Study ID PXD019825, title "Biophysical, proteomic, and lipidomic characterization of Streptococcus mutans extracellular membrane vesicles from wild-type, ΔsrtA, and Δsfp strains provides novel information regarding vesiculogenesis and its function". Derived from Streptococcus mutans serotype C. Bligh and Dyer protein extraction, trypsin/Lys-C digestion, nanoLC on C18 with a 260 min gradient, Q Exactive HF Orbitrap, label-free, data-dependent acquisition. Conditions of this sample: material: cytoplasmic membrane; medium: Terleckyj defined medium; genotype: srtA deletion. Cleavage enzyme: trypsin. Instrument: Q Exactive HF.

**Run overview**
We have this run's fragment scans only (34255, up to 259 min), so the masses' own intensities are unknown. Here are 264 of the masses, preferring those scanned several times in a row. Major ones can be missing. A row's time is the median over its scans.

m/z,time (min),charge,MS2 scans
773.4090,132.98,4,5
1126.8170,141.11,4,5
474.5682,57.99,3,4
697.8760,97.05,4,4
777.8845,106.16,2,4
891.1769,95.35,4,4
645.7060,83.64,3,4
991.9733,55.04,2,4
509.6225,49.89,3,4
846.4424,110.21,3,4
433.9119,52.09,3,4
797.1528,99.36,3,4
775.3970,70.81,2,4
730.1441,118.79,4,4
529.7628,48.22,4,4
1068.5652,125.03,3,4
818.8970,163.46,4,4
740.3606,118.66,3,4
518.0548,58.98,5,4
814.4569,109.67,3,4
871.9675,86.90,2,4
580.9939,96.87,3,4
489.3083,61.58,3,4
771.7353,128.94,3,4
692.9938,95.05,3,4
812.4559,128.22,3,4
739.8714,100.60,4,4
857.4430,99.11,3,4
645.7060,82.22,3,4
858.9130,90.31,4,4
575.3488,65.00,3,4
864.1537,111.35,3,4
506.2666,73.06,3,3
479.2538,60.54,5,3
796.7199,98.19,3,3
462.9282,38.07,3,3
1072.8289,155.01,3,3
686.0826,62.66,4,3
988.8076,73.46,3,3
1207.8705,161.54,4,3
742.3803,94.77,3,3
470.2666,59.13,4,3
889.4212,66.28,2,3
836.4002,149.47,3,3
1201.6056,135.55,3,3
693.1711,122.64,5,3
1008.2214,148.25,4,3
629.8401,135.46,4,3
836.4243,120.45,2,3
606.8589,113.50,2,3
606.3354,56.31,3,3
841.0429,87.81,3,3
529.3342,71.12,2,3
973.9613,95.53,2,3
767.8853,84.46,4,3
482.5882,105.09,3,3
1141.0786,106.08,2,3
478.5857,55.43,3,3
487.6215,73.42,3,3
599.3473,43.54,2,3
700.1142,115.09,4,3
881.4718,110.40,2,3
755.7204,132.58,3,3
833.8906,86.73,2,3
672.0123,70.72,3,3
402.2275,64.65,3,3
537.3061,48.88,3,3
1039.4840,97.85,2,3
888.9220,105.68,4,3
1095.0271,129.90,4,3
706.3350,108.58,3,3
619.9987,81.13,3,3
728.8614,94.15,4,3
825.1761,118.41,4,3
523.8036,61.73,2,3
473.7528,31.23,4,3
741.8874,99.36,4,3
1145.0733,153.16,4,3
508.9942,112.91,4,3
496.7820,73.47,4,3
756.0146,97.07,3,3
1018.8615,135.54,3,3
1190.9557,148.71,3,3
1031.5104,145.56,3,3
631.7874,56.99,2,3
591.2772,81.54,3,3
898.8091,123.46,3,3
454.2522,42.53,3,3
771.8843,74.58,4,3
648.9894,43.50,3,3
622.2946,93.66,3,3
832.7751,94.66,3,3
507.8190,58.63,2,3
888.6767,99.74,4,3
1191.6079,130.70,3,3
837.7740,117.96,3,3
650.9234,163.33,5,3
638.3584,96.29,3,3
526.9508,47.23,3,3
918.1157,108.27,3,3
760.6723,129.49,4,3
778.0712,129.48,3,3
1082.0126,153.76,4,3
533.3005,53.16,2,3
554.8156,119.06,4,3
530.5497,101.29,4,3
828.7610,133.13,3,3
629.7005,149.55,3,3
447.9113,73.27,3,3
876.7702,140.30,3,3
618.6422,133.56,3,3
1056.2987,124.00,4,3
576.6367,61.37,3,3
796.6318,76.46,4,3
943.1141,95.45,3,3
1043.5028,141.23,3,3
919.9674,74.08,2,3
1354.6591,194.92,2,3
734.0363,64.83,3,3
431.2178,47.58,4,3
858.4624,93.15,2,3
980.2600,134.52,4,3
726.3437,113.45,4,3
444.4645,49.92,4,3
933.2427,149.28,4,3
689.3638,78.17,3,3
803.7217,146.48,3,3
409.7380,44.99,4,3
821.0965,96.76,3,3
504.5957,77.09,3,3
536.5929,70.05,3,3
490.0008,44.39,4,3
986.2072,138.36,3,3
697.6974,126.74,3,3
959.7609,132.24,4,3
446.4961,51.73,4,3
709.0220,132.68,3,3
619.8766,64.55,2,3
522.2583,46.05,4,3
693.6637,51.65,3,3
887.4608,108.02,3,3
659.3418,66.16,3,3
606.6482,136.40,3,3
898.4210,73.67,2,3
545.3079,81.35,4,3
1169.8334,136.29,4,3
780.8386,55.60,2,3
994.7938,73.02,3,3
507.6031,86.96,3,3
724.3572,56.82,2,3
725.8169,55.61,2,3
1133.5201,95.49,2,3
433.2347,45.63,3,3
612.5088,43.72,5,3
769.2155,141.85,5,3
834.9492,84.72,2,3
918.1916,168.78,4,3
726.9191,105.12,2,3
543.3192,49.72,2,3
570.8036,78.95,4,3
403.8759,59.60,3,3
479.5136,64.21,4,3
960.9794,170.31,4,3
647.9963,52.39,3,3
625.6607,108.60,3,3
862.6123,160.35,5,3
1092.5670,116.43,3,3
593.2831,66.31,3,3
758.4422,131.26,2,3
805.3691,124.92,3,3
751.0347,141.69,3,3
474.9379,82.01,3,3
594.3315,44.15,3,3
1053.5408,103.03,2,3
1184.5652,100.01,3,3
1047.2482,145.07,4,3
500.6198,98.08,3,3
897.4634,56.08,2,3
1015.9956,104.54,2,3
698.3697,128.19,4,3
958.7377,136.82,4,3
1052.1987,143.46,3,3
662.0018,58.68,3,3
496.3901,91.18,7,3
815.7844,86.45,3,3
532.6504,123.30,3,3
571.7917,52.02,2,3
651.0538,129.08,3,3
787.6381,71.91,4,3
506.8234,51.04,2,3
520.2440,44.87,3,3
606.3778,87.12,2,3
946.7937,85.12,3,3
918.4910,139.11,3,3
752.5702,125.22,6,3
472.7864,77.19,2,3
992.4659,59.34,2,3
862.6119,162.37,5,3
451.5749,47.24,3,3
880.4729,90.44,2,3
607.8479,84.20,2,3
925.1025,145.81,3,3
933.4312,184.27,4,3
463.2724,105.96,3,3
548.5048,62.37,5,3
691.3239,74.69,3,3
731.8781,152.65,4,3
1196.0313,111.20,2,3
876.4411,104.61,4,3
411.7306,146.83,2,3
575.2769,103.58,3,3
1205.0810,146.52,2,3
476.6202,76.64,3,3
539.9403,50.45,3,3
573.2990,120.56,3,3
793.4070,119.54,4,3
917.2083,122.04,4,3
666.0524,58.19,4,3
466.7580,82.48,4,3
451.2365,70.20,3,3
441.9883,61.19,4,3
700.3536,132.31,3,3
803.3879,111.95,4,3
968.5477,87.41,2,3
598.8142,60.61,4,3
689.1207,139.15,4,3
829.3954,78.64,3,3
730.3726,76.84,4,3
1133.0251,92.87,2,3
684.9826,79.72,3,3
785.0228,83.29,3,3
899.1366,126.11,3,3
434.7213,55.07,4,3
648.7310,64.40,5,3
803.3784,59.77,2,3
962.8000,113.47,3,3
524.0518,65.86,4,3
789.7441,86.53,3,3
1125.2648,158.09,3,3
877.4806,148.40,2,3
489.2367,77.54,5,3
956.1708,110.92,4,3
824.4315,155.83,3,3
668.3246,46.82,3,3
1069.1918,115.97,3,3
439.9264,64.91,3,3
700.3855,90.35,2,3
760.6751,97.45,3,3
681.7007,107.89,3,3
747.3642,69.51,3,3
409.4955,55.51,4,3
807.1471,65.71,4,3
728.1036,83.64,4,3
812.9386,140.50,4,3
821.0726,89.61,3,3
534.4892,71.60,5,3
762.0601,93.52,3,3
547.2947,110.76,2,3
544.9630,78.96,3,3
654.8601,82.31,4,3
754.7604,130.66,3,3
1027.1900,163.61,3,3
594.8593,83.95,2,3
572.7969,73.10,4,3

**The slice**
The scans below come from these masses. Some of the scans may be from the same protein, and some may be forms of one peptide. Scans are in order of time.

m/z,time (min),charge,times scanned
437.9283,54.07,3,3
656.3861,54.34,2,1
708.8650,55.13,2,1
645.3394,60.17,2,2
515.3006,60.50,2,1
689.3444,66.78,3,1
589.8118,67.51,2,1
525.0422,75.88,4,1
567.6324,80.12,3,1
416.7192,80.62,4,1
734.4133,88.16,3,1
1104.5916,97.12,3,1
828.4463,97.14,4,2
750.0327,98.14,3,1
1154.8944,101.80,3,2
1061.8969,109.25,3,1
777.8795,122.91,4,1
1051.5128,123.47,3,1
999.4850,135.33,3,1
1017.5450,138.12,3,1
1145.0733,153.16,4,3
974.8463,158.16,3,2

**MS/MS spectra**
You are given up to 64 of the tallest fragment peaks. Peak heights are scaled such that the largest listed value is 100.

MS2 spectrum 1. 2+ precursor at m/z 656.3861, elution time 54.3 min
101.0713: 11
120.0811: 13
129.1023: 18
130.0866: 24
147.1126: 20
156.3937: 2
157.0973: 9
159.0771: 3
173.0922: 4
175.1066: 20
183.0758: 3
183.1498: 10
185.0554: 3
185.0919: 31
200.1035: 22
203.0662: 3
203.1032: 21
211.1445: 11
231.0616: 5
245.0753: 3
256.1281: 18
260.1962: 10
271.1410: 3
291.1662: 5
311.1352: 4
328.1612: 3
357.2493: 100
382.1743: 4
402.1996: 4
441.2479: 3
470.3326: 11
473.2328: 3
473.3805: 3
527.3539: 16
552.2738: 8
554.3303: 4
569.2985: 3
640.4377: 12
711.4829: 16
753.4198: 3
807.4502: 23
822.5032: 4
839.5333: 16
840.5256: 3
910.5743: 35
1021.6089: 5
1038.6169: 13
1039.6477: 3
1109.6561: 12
Sequence: TTAQAQALGIPLK (very strong)
Protein: Ribose-5-phosphate isomerase A (rpiA, Q8DTT9)
Peak assignments: 101.0713 Q immonium, 129.1023 y1-H2O, 130.0866 y1-NH3, 147.1126 y1, 173.0922 internal TA, 175.1066 a2, 183.1498 internal IP-CO, 185.0919 b2-H2O, 200.1035 internal AQ, 203.1032 b2, 211.1445 internal IP, 256.1281 b3-H2O, 260.1962 y2, 271.1410 internal AQA, 328.1612 internal QAQ, 357.2493 y3, 402.1996 b4, 470.3326 y4, 473.2328 b5, 527.3539 y5, 640.4377 y6, 711.4829 y7, 822.5032 y8-NH3, 839.5333 y8, 910.5743 y9, 1021.6089 y10-NH3, 1038.6169 y10, 1109.6561 y11

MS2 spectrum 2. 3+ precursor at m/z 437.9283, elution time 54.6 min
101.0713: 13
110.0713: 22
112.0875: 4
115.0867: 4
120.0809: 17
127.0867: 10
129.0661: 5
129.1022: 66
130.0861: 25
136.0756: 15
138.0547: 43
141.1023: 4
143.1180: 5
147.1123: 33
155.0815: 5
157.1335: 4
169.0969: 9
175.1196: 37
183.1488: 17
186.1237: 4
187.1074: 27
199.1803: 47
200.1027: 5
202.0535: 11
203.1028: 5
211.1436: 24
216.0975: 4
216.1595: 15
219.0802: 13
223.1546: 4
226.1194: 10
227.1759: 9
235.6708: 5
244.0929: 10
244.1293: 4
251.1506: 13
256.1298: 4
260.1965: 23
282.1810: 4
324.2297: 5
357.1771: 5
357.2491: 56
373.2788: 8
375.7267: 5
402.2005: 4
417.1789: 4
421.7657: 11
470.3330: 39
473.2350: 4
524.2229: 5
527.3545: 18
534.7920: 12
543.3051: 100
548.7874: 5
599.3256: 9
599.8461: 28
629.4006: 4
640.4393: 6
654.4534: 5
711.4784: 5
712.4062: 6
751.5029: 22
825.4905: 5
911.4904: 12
Same neutral mass as scan 1, in a different charge state and at about the same time. The peaks in common include that scan's b5, y1, y2, y3, y4, y5, y6 and y7.
Sequence: TTAQAQALGIPLK (strong)
Protein: Ribose-5-phosphate isomerase A (rpiA, Q8DTT9)
Peak assignments: 101.0713 Q immonium, 129.1022 y1-H2O, 130.0861 y1-NH3, 147.1123 y1, 203.1028 b2, 235.6708 y4++, 256.1298 b3-H2O, 260.1965 y2, 324.2297 internal IPL, 357.2491 y3, 402.2005 b4, 470.3330 y4, 473.2350 b5, 527.3545 y5, 640.4393 y6, 711.4784 y7

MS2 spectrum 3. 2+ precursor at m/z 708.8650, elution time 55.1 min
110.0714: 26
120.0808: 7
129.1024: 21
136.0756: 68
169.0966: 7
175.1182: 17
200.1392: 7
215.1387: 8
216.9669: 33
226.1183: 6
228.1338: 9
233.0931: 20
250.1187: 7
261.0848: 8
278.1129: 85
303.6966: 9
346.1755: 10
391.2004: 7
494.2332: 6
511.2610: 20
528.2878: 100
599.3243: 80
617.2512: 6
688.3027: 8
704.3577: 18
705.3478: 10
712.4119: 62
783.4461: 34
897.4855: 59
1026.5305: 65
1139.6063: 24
Sequence: YNIENALAPQQR (very strong)
Protein: DUF1129 domain-containing protein (IGS65_009185, A0AAX1K249)
Peak assignments: 136.0756 Y immonium, 169.0966 internal AP, 175.1182 y1, 200.1392 internal NI-CO, 226.1183 internal PQ, 228.1338 internal NI, 250.1187 a2, 261.0848 b2-NH3, 278.1129 b2, 391.2004 b3, 511.2610 y4-NH3, 528.2878 y4, 599.3243 y5, 617.2512 b5-NH3, 712.4119 y6, 783.4461 y7, 897.4855 y8, 1026.5305 y9, 1139.6063 y10

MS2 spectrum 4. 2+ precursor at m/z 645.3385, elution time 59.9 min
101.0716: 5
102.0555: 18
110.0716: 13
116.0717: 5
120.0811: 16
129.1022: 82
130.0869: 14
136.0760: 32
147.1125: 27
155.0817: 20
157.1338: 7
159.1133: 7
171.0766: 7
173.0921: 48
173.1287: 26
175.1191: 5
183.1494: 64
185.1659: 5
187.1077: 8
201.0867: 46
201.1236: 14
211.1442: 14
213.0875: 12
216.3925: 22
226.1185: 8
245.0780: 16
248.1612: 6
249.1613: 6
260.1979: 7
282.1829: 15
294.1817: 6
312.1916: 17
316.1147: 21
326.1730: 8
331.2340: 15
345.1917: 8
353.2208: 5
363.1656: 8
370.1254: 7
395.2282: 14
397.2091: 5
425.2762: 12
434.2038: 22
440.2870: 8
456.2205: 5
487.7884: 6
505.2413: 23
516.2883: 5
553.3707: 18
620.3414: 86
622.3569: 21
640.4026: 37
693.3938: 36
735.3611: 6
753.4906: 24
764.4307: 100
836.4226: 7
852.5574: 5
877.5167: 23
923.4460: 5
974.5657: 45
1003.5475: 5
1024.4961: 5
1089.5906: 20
Sequence: AEDPIAAYQAIK (very strong)
Protein: Orotidine 5'-phosphate decarboxylase (pyrF, Q8DTV1)
Peak assignments: 101.0716 Q immonium, 102.0555 E immonium, 129.1022 y1-H2O, 130.0869 y1-NH3, 136.0760 Y immonium, 147.1125 y1, 173.0921 a2, 201.0867 b2, 260.1979 y2, 282.1829 internal PIA, 316.1147 b3, 326.1730 internal DPI, 331.2340 y3, 353.2208 internal PIAA, 363.1656 internal AYQ, 397.2091 internal DPIA, 434.2038 internal AAYQ, 487.7884 y9++, 622.3569 y5, 693.3938 y6, 764.4307 y7, 877.5167 y8, 974.5657 y9, 1089.5906 y10

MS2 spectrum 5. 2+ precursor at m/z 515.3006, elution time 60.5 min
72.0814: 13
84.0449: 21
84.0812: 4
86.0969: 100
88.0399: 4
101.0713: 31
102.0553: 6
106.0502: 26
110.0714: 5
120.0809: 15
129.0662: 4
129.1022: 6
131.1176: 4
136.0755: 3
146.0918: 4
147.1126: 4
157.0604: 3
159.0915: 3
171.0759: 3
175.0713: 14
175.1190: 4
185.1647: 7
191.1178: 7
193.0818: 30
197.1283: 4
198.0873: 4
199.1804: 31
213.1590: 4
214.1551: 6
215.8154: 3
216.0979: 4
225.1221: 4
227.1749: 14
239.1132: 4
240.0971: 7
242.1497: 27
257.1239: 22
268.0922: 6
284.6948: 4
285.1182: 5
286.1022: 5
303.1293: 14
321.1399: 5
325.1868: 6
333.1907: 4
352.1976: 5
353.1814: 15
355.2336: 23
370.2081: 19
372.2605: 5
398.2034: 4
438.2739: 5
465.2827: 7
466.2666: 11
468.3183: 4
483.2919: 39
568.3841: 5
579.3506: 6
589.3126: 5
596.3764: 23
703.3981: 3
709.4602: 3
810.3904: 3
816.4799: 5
Sequence: IIQQIIQSS (very strong)
Protein: Uracil-DNA glycosylase family protein (IGS65_002125, A0AAX1K3S6)
Peak assignments: 84.0449 Q-NH3 immonium, 86.0969 L/I immonium, 88.0399 y1-H2O, 101.0713 Q immonium, 106.0502 y1, 175.0713 y2-H2O, 193.0818 y2, 198.0873 internal QS-H2O, 199.1804 a2, 214.1551 internal IQ-CO, 216.0979 internal QS, 227.1749 b2, 242.1497 internal IQ, 257.1239 internal QQ, 303.1293 y3-H2O, 321.1399 y3, 355.2336 b3, 370.2081 internal IQQ, 465.2827 b4-H2O, 466.2666 b4-NH3, 483.2919 b4, 568.3841 a5, 579.3506 b5-NH3, 596.3764 b5, 709.4602 b6

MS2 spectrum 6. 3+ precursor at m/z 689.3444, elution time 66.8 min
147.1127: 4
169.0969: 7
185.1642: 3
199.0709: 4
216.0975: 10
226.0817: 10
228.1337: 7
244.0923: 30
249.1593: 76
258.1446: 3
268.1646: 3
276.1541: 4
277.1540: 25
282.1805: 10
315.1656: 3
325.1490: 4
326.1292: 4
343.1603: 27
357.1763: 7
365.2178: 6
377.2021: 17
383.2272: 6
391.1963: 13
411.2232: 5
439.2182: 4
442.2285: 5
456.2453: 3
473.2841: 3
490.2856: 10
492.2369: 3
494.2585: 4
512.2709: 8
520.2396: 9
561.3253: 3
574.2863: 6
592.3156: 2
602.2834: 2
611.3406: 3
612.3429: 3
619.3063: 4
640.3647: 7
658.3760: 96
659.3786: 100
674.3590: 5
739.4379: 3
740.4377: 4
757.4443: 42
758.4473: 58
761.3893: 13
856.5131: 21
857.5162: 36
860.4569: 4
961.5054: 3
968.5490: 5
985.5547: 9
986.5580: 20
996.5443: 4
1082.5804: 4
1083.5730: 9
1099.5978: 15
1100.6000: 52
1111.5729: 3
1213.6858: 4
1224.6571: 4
Sequence: GSSPQASEITFTVSSNGQLR (strong)
Protein: a variant or close relative of Uncharacterized protein (SMU_503c, Q8DVI5)
Peak assignments: 473.2841 y4, 674.3590 y6, 761.3893 y7, 860.4569 y8, 961.5054 y9
Likely co-fragmented peptide: YLNEVVPALTEK (2+, m/z 688.38): 147.1127 y1, 276.1541 y2, 277.1540 b2, 377.2021 y3, 391.1963 b3, 490.2856 y4, 520.2396 b4, 561.3253 y5, 619.3063 b5, 658.3760 y6, 757.4443 y7, 856.5131 y8, 985.5547 y9, 1099.5978 y10, 1100.6000 b10

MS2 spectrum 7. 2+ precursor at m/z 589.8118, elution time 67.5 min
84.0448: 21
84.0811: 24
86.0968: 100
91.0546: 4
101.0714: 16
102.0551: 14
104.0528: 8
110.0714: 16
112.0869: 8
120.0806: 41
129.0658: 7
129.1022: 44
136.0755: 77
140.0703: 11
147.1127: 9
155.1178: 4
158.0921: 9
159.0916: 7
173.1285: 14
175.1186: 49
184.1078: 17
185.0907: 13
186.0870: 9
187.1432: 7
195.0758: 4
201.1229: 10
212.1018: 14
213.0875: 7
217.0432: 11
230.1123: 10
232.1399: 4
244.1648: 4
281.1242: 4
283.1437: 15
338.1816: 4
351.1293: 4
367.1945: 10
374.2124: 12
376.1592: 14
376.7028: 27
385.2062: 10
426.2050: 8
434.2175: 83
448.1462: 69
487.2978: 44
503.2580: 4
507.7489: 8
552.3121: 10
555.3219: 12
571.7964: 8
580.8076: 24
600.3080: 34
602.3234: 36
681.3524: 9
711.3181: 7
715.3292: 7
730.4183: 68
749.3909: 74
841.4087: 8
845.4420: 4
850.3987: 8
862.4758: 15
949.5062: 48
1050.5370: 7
Sequence: QTSIFDLAQR (very strong)
Protein: Putative ABC transporter ATP-binding protein SMU_1934c (sdcBA, Q93D97)
Peak assignments: 84.0448 Q-NH3 immonium, 86.0968 L/I immonium, 101.0714 a1, 112.0869 R-NH3 immonium, 120.0806 F immonium, 158.0921 y1-NH3, 175.1186 y1, 212.1018 b2-H2O, 213.0875 b2-NH3, 230.1123 b2, 374.2124 y3, 487.2978 y4, 580.8076 p-H2O++, 602.3234 y5, 749.3909 y6, 845.4420 y7-NH3, 862.4758 y7, 949.5062 y8

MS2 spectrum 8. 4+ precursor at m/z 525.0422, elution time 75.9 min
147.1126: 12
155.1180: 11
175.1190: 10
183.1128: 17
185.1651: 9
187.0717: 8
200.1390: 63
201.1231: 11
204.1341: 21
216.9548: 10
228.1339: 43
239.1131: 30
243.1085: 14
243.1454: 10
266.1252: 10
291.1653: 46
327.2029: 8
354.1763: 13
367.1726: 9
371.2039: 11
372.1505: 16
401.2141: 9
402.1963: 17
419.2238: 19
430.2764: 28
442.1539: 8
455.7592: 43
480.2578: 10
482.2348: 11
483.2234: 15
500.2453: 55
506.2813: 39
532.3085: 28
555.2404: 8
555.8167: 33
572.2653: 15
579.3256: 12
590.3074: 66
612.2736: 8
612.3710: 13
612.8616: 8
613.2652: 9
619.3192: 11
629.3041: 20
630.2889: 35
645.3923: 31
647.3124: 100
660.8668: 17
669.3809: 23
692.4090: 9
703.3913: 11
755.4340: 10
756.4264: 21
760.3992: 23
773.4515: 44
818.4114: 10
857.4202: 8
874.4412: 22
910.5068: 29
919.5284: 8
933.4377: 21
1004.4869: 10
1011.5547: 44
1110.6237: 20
Sequence: KNQEFINIVTHQLLQSGK (very strong)
Protein: DUF1129 domain-containing protein (IGS65_009185, A0AAX1K249)
Peak assignments: 147.1126 y1, 183.1128 internal VT-H2O, 200.1390 internal IN-CO, 201.1231 internal VT, 204.1341 y2, 228.1339 internal IN, 239.1131 internal TH, 243.1085 internal NQ, 243.1454 b2, 266.1252 internal HQ, 291.1653 y3, 327.2029 internal NIV, 354.1763 b3-NH3, 367.1726 internal THQ, 371.2039 b3, 372.1505 internal NQE, 401.2141 y4-H2O, 402.1963 y4-NH3, 419.2238 y4, 455.7592 y8++, 480.2578 internal THQL, 482.2348 b4-H2O, 483.2234 b4-NH3, 500.2453 b4, 506.2813 y9++, 532.3085 y5, 555.8167 y10++, 619.3192 a5, 629.3041 b5-H2O, 630.2889 b5-NH3, 645.3923 y6, 647.3124 b5, 660.8668 y12-NH3++, 669.3809 y12++, 755.4340 y7-H2O, 756.4264 y7-NH3, 760.3992 b6, 773.4515 y7, 857.4202 b7-NH3, 874.4412 b7, 910.5068 y8, 1011.5547 y9, 1110.6237 y10
Likely co-fragmented peptide: SADANIADDIC[Carbamidomethyl]GVVR (3+, m/z 525.92): 175.1190 y1, 430.2764 y4, 572.2653 b6, 590.3074 y5, 703.3913 y6, 1004.4869 y9

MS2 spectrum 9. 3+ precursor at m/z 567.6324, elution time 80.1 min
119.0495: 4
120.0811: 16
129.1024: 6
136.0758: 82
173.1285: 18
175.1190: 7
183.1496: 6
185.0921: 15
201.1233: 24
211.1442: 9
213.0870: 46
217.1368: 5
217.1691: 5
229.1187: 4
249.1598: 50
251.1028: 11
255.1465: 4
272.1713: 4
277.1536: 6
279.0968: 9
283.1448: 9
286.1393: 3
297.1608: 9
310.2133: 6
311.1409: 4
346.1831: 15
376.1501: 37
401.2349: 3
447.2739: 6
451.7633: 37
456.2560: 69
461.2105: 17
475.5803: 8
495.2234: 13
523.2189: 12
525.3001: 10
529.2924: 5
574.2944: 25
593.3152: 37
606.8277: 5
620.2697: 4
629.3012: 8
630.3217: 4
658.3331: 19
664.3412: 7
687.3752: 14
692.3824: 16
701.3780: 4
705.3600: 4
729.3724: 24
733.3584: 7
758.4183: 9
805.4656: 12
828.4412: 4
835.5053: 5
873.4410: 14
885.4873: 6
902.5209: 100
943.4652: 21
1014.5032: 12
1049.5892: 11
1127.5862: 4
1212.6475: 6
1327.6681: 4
Sequence: YLPDYFPLVHPSPR (very strong)
Protein: Uracil-DNA glycosylase family protein (IGS65_002125, A0AAX1K3S6)
Peak assignments: 120.0811 F immonium, 136.0758 Y immonium, 175.1190 y1, 183.1496 internal LP-CO, 185.0921 internal PS, 211.1442 internal LP, 213.0870 internal PD, 249.1598 a2, 251.1028 internal DY-CO, 255.1465 y2-NH3, 272.1713 y2, 277.1536 b2, 279.0968 internal DY, 283.1448 internal YF-CO, 297.1608 y5++, 310.2133 internal PLV, 311.1409 internal YF, 376.1501 internal PDY, 447.2739 internal PLVH, 451.7633 y8++, 456.2560 y4, 475.5803 y12+++, 523.2189 internal PDYF, 525.3001 y9++, 593.3152 y5, 606.8277 y10++, 620.2697 internal PDYFP, 664.3412 y11++, 692.3824 y6, 733.3584 internal PDYFPL, 805.4656 y7, 885.4873 y8-NH3, 902.5209 y8, 1049.5892 y9, 1212.6475 y10, 1327.6681 y11

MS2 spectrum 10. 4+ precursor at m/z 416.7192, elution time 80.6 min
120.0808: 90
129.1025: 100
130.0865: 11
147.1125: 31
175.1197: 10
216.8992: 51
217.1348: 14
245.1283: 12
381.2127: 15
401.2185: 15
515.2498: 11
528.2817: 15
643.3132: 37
Sequence: MKPFIEFKDFSFK (strong)
Protein: Putative ABC transporter ATP-binding protein SMU_1934c (sdcBA, Q93D97)
Peak assignments: 120.0808 F immonium, 129.1025 y1-H2O, 130.0865 y1-NH3, 147.1125 y1, 217.1348 internal PF-CO, 245.1283 internal PF, 381.2127 y3, 515.2498 y8-H2O++, 528.2817 y4, 643.3132 y5

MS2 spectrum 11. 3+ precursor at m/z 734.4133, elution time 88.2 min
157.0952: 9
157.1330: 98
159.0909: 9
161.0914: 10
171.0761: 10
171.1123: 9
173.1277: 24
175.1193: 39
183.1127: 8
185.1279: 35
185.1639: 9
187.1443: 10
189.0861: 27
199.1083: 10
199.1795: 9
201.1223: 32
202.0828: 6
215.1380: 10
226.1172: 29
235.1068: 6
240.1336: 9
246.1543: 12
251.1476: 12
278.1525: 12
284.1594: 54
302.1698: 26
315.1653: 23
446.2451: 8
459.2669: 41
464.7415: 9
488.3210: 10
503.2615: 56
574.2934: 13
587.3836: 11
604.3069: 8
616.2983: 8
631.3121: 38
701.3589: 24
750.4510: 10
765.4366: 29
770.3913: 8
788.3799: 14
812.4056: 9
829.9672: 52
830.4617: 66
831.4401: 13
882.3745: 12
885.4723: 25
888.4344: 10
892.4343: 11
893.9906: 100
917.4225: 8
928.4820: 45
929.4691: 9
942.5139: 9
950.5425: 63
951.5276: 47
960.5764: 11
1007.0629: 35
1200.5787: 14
Sequence: TSLLQENGIREPLYVTVLR (very strong)
Protein: Putative ABC transporter ATP-binding protein SMU_1934c (sdcBA, Q93D97)
Peak assignments: 161.0914 a2, 171.0761 b2-H2O, 175.1193 y1, 189.0861 b2, 284.1594 b3-H2O, 302.1698 b3, 488.3210 y4, 587.3836 y5, 750.4510 y6, 765.4366 y13++, 829.9672 y14++, 830.4617 y14++ iso1, 885.4723 y15-NH3++, 893.9906 y15++, 950.5425 y16++, 960.5764 y8, 1007.0629 y17++

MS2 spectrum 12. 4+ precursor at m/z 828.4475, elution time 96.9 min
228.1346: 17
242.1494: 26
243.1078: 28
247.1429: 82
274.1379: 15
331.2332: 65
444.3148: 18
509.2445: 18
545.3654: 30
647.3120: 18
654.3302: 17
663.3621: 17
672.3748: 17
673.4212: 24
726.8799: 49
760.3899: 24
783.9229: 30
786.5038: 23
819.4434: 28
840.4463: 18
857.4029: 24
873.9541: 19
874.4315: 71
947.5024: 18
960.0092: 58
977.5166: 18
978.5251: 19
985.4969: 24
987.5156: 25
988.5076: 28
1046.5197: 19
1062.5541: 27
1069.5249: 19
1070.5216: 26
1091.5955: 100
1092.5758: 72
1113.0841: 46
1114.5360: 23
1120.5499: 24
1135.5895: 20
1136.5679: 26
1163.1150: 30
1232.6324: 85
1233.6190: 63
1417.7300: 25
Relative to scan 8, the neutral mass is about 1213.62 Da heavier. The peaks in common include that scan's b5, b6 and b7. Shifted by that mass, divided by the ion's charge: that scan's y2 to 1417.7300 (y13 here), y8++ to 1062.5541 (y19++ here), y9++ to 1113.0841 (y20++ here).
Sequence: KNQEFINIVTHQLLQSGKSDEDIQTILAK (very strong)
Protein: DUF1129 domain-containing protein (IGS65_009185, A0AAX1K249)
Peak assignments: 331.2332 y3, 444.3148 y4, 545.3654 y5, 647.3120 b5, 654.3302 b11-NH3++, 673.4212 y6, 726.8799 b12++, 760.3899 b6, 786.5038 y7, 857.4029 b7-NH3, 874.4315 b7, 947.5024 b16++, 987.5156 b8, 1062.5541 y19++, 1113.0841 y20++, 1232.6324 y11, 1417.7300 y13

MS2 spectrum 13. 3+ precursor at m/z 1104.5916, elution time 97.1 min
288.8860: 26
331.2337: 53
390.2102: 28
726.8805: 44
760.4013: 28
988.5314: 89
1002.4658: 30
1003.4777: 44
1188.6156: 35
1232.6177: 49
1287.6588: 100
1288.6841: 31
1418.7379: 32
Sequence: KNQEFINIVTHQLLQSGKSDEDIQTILAK via the M+1 peak (weak)
Protein: DUF1129 domain-containing protein (IGS65_009185, A0AAX1K249), if the peptide is right
Peak assignments: 331.2337 y3, 726.8805 b12++, 760.4013 b6, 1232.6177 y11

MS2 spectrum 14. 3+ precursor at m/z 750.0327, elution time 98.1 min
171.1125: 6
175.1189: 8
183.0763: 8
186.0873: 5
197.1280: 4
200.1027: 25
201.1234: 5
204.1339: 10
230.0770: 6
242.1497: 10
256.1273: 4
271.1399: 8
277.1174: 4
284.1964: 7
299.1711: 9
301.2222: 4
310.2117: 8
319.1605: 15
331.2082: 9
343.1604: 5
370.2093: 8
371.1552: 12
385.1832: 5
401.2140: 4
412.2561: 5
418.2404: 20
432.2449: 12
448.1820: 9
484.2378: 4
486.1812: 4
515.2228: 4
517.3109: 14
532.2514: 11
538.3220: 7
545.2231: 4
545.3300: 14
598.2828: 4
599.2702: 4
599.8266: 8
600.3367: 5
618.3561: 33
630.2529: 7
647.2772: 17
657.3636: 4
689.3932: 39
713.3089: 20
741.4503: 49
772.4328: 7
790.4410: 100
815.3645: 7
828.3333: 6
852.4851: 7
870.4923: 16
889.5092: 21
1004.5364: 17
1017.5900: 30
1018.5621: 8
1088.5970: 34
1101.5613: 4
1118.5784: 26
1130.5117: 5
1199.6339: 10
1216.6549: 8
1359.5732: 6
Sequence: AQANFDPASDINDVTATVSGVR (very strong)
Protein: Uncharacterized protein (SMU_503c, Q8DVI5)
Peak assignments: 175.1189 y1, 183.0763 b2-NH3, 186.0873 internal AN, 200.1027 b2, 201.1234 internal VT, 230.0770 internal ND, 256.1273 internal PAS, 271.1399 b3, 331.2082 y3, 343.1604 internal DIN, 371.1552 internal DPAS, 385.1832 b4, 401.2140 y4-NH3, 418.2404 y4, 448.1820 internal ANFD, 484.2378 internal PASDI, 515.2228 b5-NH3, 517.3109 y5, 532.2514 b5, 598.2828 internal PASDIN, 618.3561 y6, 630.2529 b6-NH3, 647.2772 b6, 689.3932 y7, 772.4328 y8-H2O, 790.4410 y8, 815.3645 b8, 889.5092 y9, 1004.5364 y10, 1101.5613 y11-NH3, 1118.5784 y11, 1130.5117 b11, 1359.5732 b13
Likely co-fragmented peptide: LGIQAFEPVLIDGK (2+, m/z 750.42): 171.1125 b2, 204.1339 y2, 284.1964 b3, 319.1605 y3, 412.2561 b4, 432.2449 y4, 545.3300 y5, 741.4503 y7, 870.4923 y8, 1088.5970 y10, 1216.6549 y11

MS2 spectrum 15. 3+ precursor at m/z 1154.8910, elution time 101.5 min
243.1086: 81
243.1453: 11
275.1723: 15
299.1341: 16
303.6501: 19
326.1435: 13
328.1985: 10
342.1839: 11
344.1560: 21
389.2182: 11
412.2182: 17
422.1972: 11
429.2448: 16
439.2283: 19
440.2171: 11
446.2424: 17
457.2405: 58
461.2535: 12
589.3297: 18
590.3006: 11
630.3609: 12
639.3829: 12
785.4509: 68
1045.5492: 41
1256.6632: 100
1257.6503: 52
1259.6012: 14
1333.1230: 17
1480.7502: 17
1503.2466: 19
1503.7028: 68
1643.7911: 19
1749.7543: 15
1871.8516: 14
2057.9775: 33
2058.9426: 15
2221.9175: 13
Sequence: no peptide assigned

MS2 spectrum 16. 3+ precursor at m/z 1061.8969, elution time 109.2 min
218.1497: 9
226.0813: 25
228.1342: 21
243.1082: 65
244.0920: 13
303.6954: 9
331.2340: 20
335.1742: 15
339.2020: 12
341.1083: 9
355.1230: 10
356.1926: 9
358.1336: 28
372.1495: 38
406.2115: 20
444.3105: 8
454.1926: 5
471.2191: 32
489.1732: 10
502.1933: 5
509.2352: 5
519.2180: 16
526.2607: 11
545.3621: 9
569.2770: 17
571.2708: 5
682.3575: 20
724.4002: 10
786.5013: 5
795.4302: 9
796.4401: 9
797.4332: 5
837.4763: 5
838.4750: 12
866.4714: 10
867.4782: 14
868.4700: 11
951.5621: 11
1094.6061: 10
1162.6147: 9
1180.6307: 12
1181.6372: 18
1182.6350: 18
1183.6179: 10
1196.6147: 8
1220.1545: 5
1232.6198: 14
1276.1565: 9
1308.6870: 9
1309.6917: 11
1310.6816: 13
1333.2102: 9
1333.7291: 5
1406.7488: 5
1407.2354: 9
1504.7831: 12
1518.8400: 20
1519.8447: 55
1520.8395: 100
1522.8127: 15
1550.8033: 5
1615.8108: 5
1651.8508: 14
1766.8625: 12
Sequence: NQEFINIVTHQLLQSGKSDEDIQTILAK via the M+1 peak (moderate); NQEFIN[Deamidated]IVTHQLLQSGKSDEDIQTILAK (very weak)
Protein: DUF1129 domain-containing protein (IGS65_009185, A0AAX1K249)
Peak assignments (top candidate): 218.1497 y2, 226.0813 b2-NH3, 243.1082 b2, 331.2340 y3, 355.1230 b3-NH3, 372.1495 b3, 444.3105 y4, 502.1933 b4-NH3, 519.2180 b4, 545.3621 y5, 786.5013 y7, 1162.6147 y21++, 1196.6147 b10, 1232.6198 y11, 1504.7831 y14, 1550.8033 b13, 1615.8108 y15-NH3

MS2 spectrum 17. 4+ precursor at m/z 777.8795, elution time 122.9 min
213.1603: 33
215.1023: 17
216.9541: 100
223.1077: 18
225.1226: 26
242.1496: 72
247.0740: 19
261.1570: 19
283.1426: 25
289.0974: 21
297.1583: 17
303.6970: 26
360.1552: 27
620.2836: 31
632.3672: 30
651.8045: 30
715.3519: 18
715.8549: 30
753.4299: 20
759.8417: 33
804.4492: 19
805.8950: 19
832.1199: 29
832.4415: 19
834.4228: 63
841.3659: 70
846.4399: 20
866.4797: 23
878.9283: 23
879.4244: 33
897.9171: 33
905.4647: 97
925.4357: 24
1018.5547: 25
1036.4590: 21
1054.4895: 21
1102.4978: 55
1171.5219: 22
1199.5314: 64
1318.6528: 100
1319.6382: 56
Sequence: ALC[Carbamidomethyl]QFISYAGQIFYQGQDIASDSIKER (strong)
Protein: Putative ABC transporter ATP-binding protein SMU_1934c (sdcBA, Q93D97)
Peak assignments: 620.2836 b5, 632.3672 y5, 715.3519 b6-H2O, 834.4228 y7, 878.9283 y15++, 879.4244 y23+++, 905.4647 y8, 1018.5547 y9, 1054.4895 b9, 1318.6528 y12

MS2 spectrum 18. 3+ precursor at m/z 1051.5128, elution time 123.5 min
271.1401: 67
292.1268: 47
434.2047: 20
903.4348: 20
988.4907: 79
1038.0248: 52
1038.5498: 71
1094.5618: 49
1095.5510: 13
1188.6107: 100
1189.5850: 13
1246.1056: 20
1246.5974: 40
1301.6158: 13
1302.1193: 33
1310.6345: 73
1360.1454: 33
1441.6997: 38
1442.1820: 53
Sequence: AAQYVEDGMIVGLGTGSTAYYFVEEIGRR (strong)
Protein: a variant or close relative of Ribose-5-phosphate isomerase A (rpiA, Q8DTT9)
Peak assignments: 271.1401 b3, 292.1268 internal QY, 434.2047 b4, 903.4348 y16++, 988.4907 y18++, 1038.0248 y19++, 1094.5618 y20++, 1188.6107 y22++, 1246.1056 y23++, 1246.5974 y23++ iso1, 1301.6158 y24-H2O++, 1302.1193 y24-NH3++, 1310.6345 y24++, 1360.1454 y25++, 1441.6997 y26++

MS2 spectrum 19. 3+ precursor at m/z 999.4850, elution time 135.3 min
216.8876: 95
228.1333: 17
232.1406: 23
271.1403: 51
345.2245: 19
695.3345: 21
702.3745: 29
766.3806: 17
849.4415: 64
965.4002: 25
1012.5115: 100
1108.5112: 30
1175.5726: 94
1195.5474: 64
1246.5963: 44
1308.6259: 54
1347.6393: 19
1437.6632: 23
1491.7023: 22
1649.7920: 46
Sequence: AAQYVEDGMIVGLGTGSTAYYFVEEIGR (strong)
Protein: a variant or close relative of Ribose-5-phosphate isomerase A (rpiA, Q8DTT9)
Peak assignments: 228.1333 internal GLG, 232.1406 y2, 271.1403 b3, 345.2245 y3, 702.3745 y6, 849.4415 y7, 965.4002 b9, 1012.5115 y8, 1175.5726 y9, 1246.5963 y10, 1347.6393 b13, 1491.7023 y13, 1649.7920 b17

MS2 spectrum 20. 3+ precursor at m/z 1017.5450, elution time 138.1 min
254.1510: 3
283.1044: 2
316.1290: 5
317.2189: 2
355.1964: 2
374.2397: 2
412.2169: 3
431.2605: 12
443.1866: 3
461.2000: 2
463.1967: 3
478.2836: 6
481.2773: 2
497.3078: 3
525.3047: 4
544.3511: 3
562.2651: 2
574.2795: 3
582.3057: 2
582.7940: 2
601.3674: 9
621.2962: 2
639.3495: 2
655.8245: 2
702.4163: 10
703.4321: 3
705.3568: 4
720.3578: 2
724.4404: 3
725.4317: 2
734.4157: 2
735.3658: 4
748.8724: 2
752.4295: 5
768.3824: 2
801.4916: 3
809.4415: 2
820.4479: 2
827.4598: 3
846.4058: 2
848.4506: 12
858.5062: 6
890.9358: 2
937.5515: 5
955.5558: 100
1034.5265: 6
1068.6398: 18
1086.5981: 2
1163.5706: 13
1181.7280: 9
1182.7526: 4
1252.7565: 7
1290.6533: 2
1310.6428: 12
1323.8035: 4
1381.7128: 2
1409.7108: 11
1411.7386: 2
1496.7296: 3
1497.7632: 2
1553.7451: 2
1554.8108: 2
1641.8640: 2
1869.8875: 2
Sequence: KVGADTYIWEFVSGSSAALLPGVTGIGGLGK (very strong)
Protein: Uncharacterized protein (SMU_503c, Q8DVI5)
Peak assignments: 254.1510 internal PGV, 316.1290 internal WE, 317.2189 y3, 355.1964 internal PGVT, 374.2397 y4, 412.2169 internal PGVTG, 431.2605 y5, 463.1967 internal WEF, 478.2836 y11++, 525.3047 internal PGVTGI, 544.3511 y6, 562.2651 internal WEFV, 601.3674 y7, 655.8245 b11++, 702.4163 y8, 705.3568 b12++, 735.3658 b7, 748.8724 b13++, 768.3824 b14-H2O++, 801.4916 y9, 848.4506 b8, 858.5062 y10, 890.9358 b17-H2O++, 937.5515 y11-H2O, 955.5558 y11, 1034.5265 b9, 1068.6398 y12, 1163.5706 b10, 1181.7280 y13, 1252.7565 y14, 1310.6428 b11, 1323.8035 y15, 1381.7128 a12, 1409.7108 b12, 1496.7296 b13, 1553.7451 b14, 1869.8875 b18

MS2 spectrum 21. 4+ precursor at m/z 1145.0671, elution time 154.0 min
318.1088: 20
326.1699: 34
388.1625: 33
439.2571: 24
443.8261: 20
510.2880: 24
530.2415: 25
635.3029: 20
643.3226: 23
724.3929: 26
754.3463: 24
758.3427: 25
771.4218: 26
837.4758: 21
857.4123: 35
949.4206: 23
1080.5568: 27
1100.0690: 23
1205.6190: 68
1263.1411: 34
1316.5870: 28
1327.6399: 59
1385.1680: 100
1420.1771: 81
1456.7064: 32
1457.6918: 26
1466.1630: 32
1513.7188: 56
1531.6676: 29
Sequence: no peptide assigned

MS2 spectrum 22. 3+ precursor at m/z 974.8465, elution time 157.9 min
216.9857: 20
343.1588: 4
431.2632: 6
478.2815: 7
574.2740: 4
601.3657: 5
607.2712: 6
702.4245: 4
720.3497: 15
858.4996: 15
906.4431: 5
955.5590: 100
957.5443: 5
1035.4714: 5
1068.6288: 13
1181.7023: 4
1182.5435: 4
Relative to scan 20, this peptide measures about 128.10 Da lighter. The peaks in common include scan 20's y5, y7, y8, y10, y11, y11++, y12 and y13. Shifted by that mass: that scan's b7 to 607.2712 (b6 here), b8 to 720.3497 (b7 here), b9 to 906.4431 (b8 here), b10 to 1035.4714 (b9 here), b11 to 1182.5435 (b10 here).
Sequence: VGADTYIWEFVSGSSAALLPGVTGIGGLGK (strong)
Protein: Uncharacterized protein (SMU_503c, Q8DVI5)
Peak assignments: 343.1588 b4, 431.2632 y5, 478.2815 y11++, 601.3657 y7, 607.2712 b6, 702.4245 y8, 720.3497 b7, 858.4996 y10, 906.4431 b8, 955.5590 y11, 1035.4714 b9, 1068.6288 y12, 1181.7023 y13, 1182.5435 b10

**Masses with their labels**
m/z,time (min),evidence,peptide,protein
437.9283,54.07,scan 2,TTAQAQALGIPLK,rpiA
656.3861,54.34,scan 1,TTAQAQALGIPLK,rpiA
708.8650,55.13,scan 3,YNIENALAPQQR,DUF1129 domain-containing protein (A0AAX1K249)
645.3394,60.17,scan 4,AEDPIAAYQAIK,pyrF
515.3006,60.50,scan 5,IIQQIIQSS,Uracil-DNA glycosylase family protein (A0AAX1K3S6)
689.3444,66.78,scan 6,GSSPQASEITFTVSSNGQLR,a variant or close relative of Uncharacterized protein (Q8DVI5)
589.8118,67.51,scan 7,QTSIFDLAQR,sdcBA
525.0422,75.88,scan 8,KNQEFINIVTHQLLQSGK,DUF1129 domain-containing protein (A0AAX1K249)
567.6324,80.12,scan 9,YLPDYFPLVHPSPR,Uracil-DNA glycosylase family protein (A0AAX1K3S6)
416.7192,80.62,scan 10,MKPFIEFKDFSFK,sdcBA
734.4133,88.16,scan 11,TSLLQENGIREPLYVTVLR,sdcBA
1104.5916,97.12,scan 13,KNQEFINIVTHQLLQSGKSDEDIQTILAK via the M+1 peak (uncertain),"DUF1129 domain-containing protein (A0AAX1K249), if the peptide is right"
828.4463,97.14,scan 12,KNQEFINIVTHQLLQSGKSDEDIQTILAK,DUF1129 domain-containing protein (A0AAX1K249)
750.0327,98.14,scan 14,AQANFDPASDINDVTATVSGVR,Uncharacterized protein (Q8DVI5)
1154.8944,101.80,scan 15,not assigned,-
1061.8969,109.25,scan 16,NQEFINIVTHQLLQSGKSDEDIQTILAK via the M+1 peak (modification uncertain),DUF1129 domain-containing protein (A0AAX1K249)
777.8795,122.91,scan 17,ALC[Carbamidomethyl]QFISYAGQIFYQGQDIASDSIKER,sdcBA
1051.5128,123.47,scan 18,AAQYVEDGMIVGLGTGSTAYYFVEEIGRR,a variant or close relative of rpiA
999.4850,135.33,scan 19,AAQYVEDGMIVGLGTGSTAYYFVEEIGR,a variant or close relative of rpiA
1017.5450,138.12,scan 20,KVGADTYIWEFVSGSSAALLPGVTGIGGLGK,Uncharacterized protein (Q8DVI5)
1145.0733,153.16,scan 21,not assigned,-
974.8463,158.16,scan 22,VGADTYIWEFVSGSSAALLPGVTGIGGLGK,Uncharacterized protein (Q8DVI5)

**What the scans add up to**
- Scans 1, 2, 18 and 19: 3 peptides of Ribose-5-phosphate isomerase A (rpiA, Q8DTT9) or of its close relatives.
- Scans 3, 8, 12 and 16: 4 peptides of DUF1129 domain-containing protein (IGS65_009185, A0AAX1K249). These scans cover residues 9-37 and 208-219 of its 220 residues. Scan 13 may belong here too.
- Scans 5 and 9: 2 peptides of Uracil-DNA glycosylase family protein (IGS65_002125, A0AAX1K3S6). These scans cover residues 152-165 and 187-195 of its 195 residues.
- Scans 6, 14, 20 and 22: 4 peptides of Uncharacterized protein (SMU_503c, Q8DVI5) or of its close relatives.
- Scans 7, 10, 11 and 17: 4 peptides of Putative ABC transporter ATP-binding protein SMU_1934c (sdcBA, Q93D97). These scans cover residues 1-13, 236-254, 340-366 and 528-537 of its 558 residues.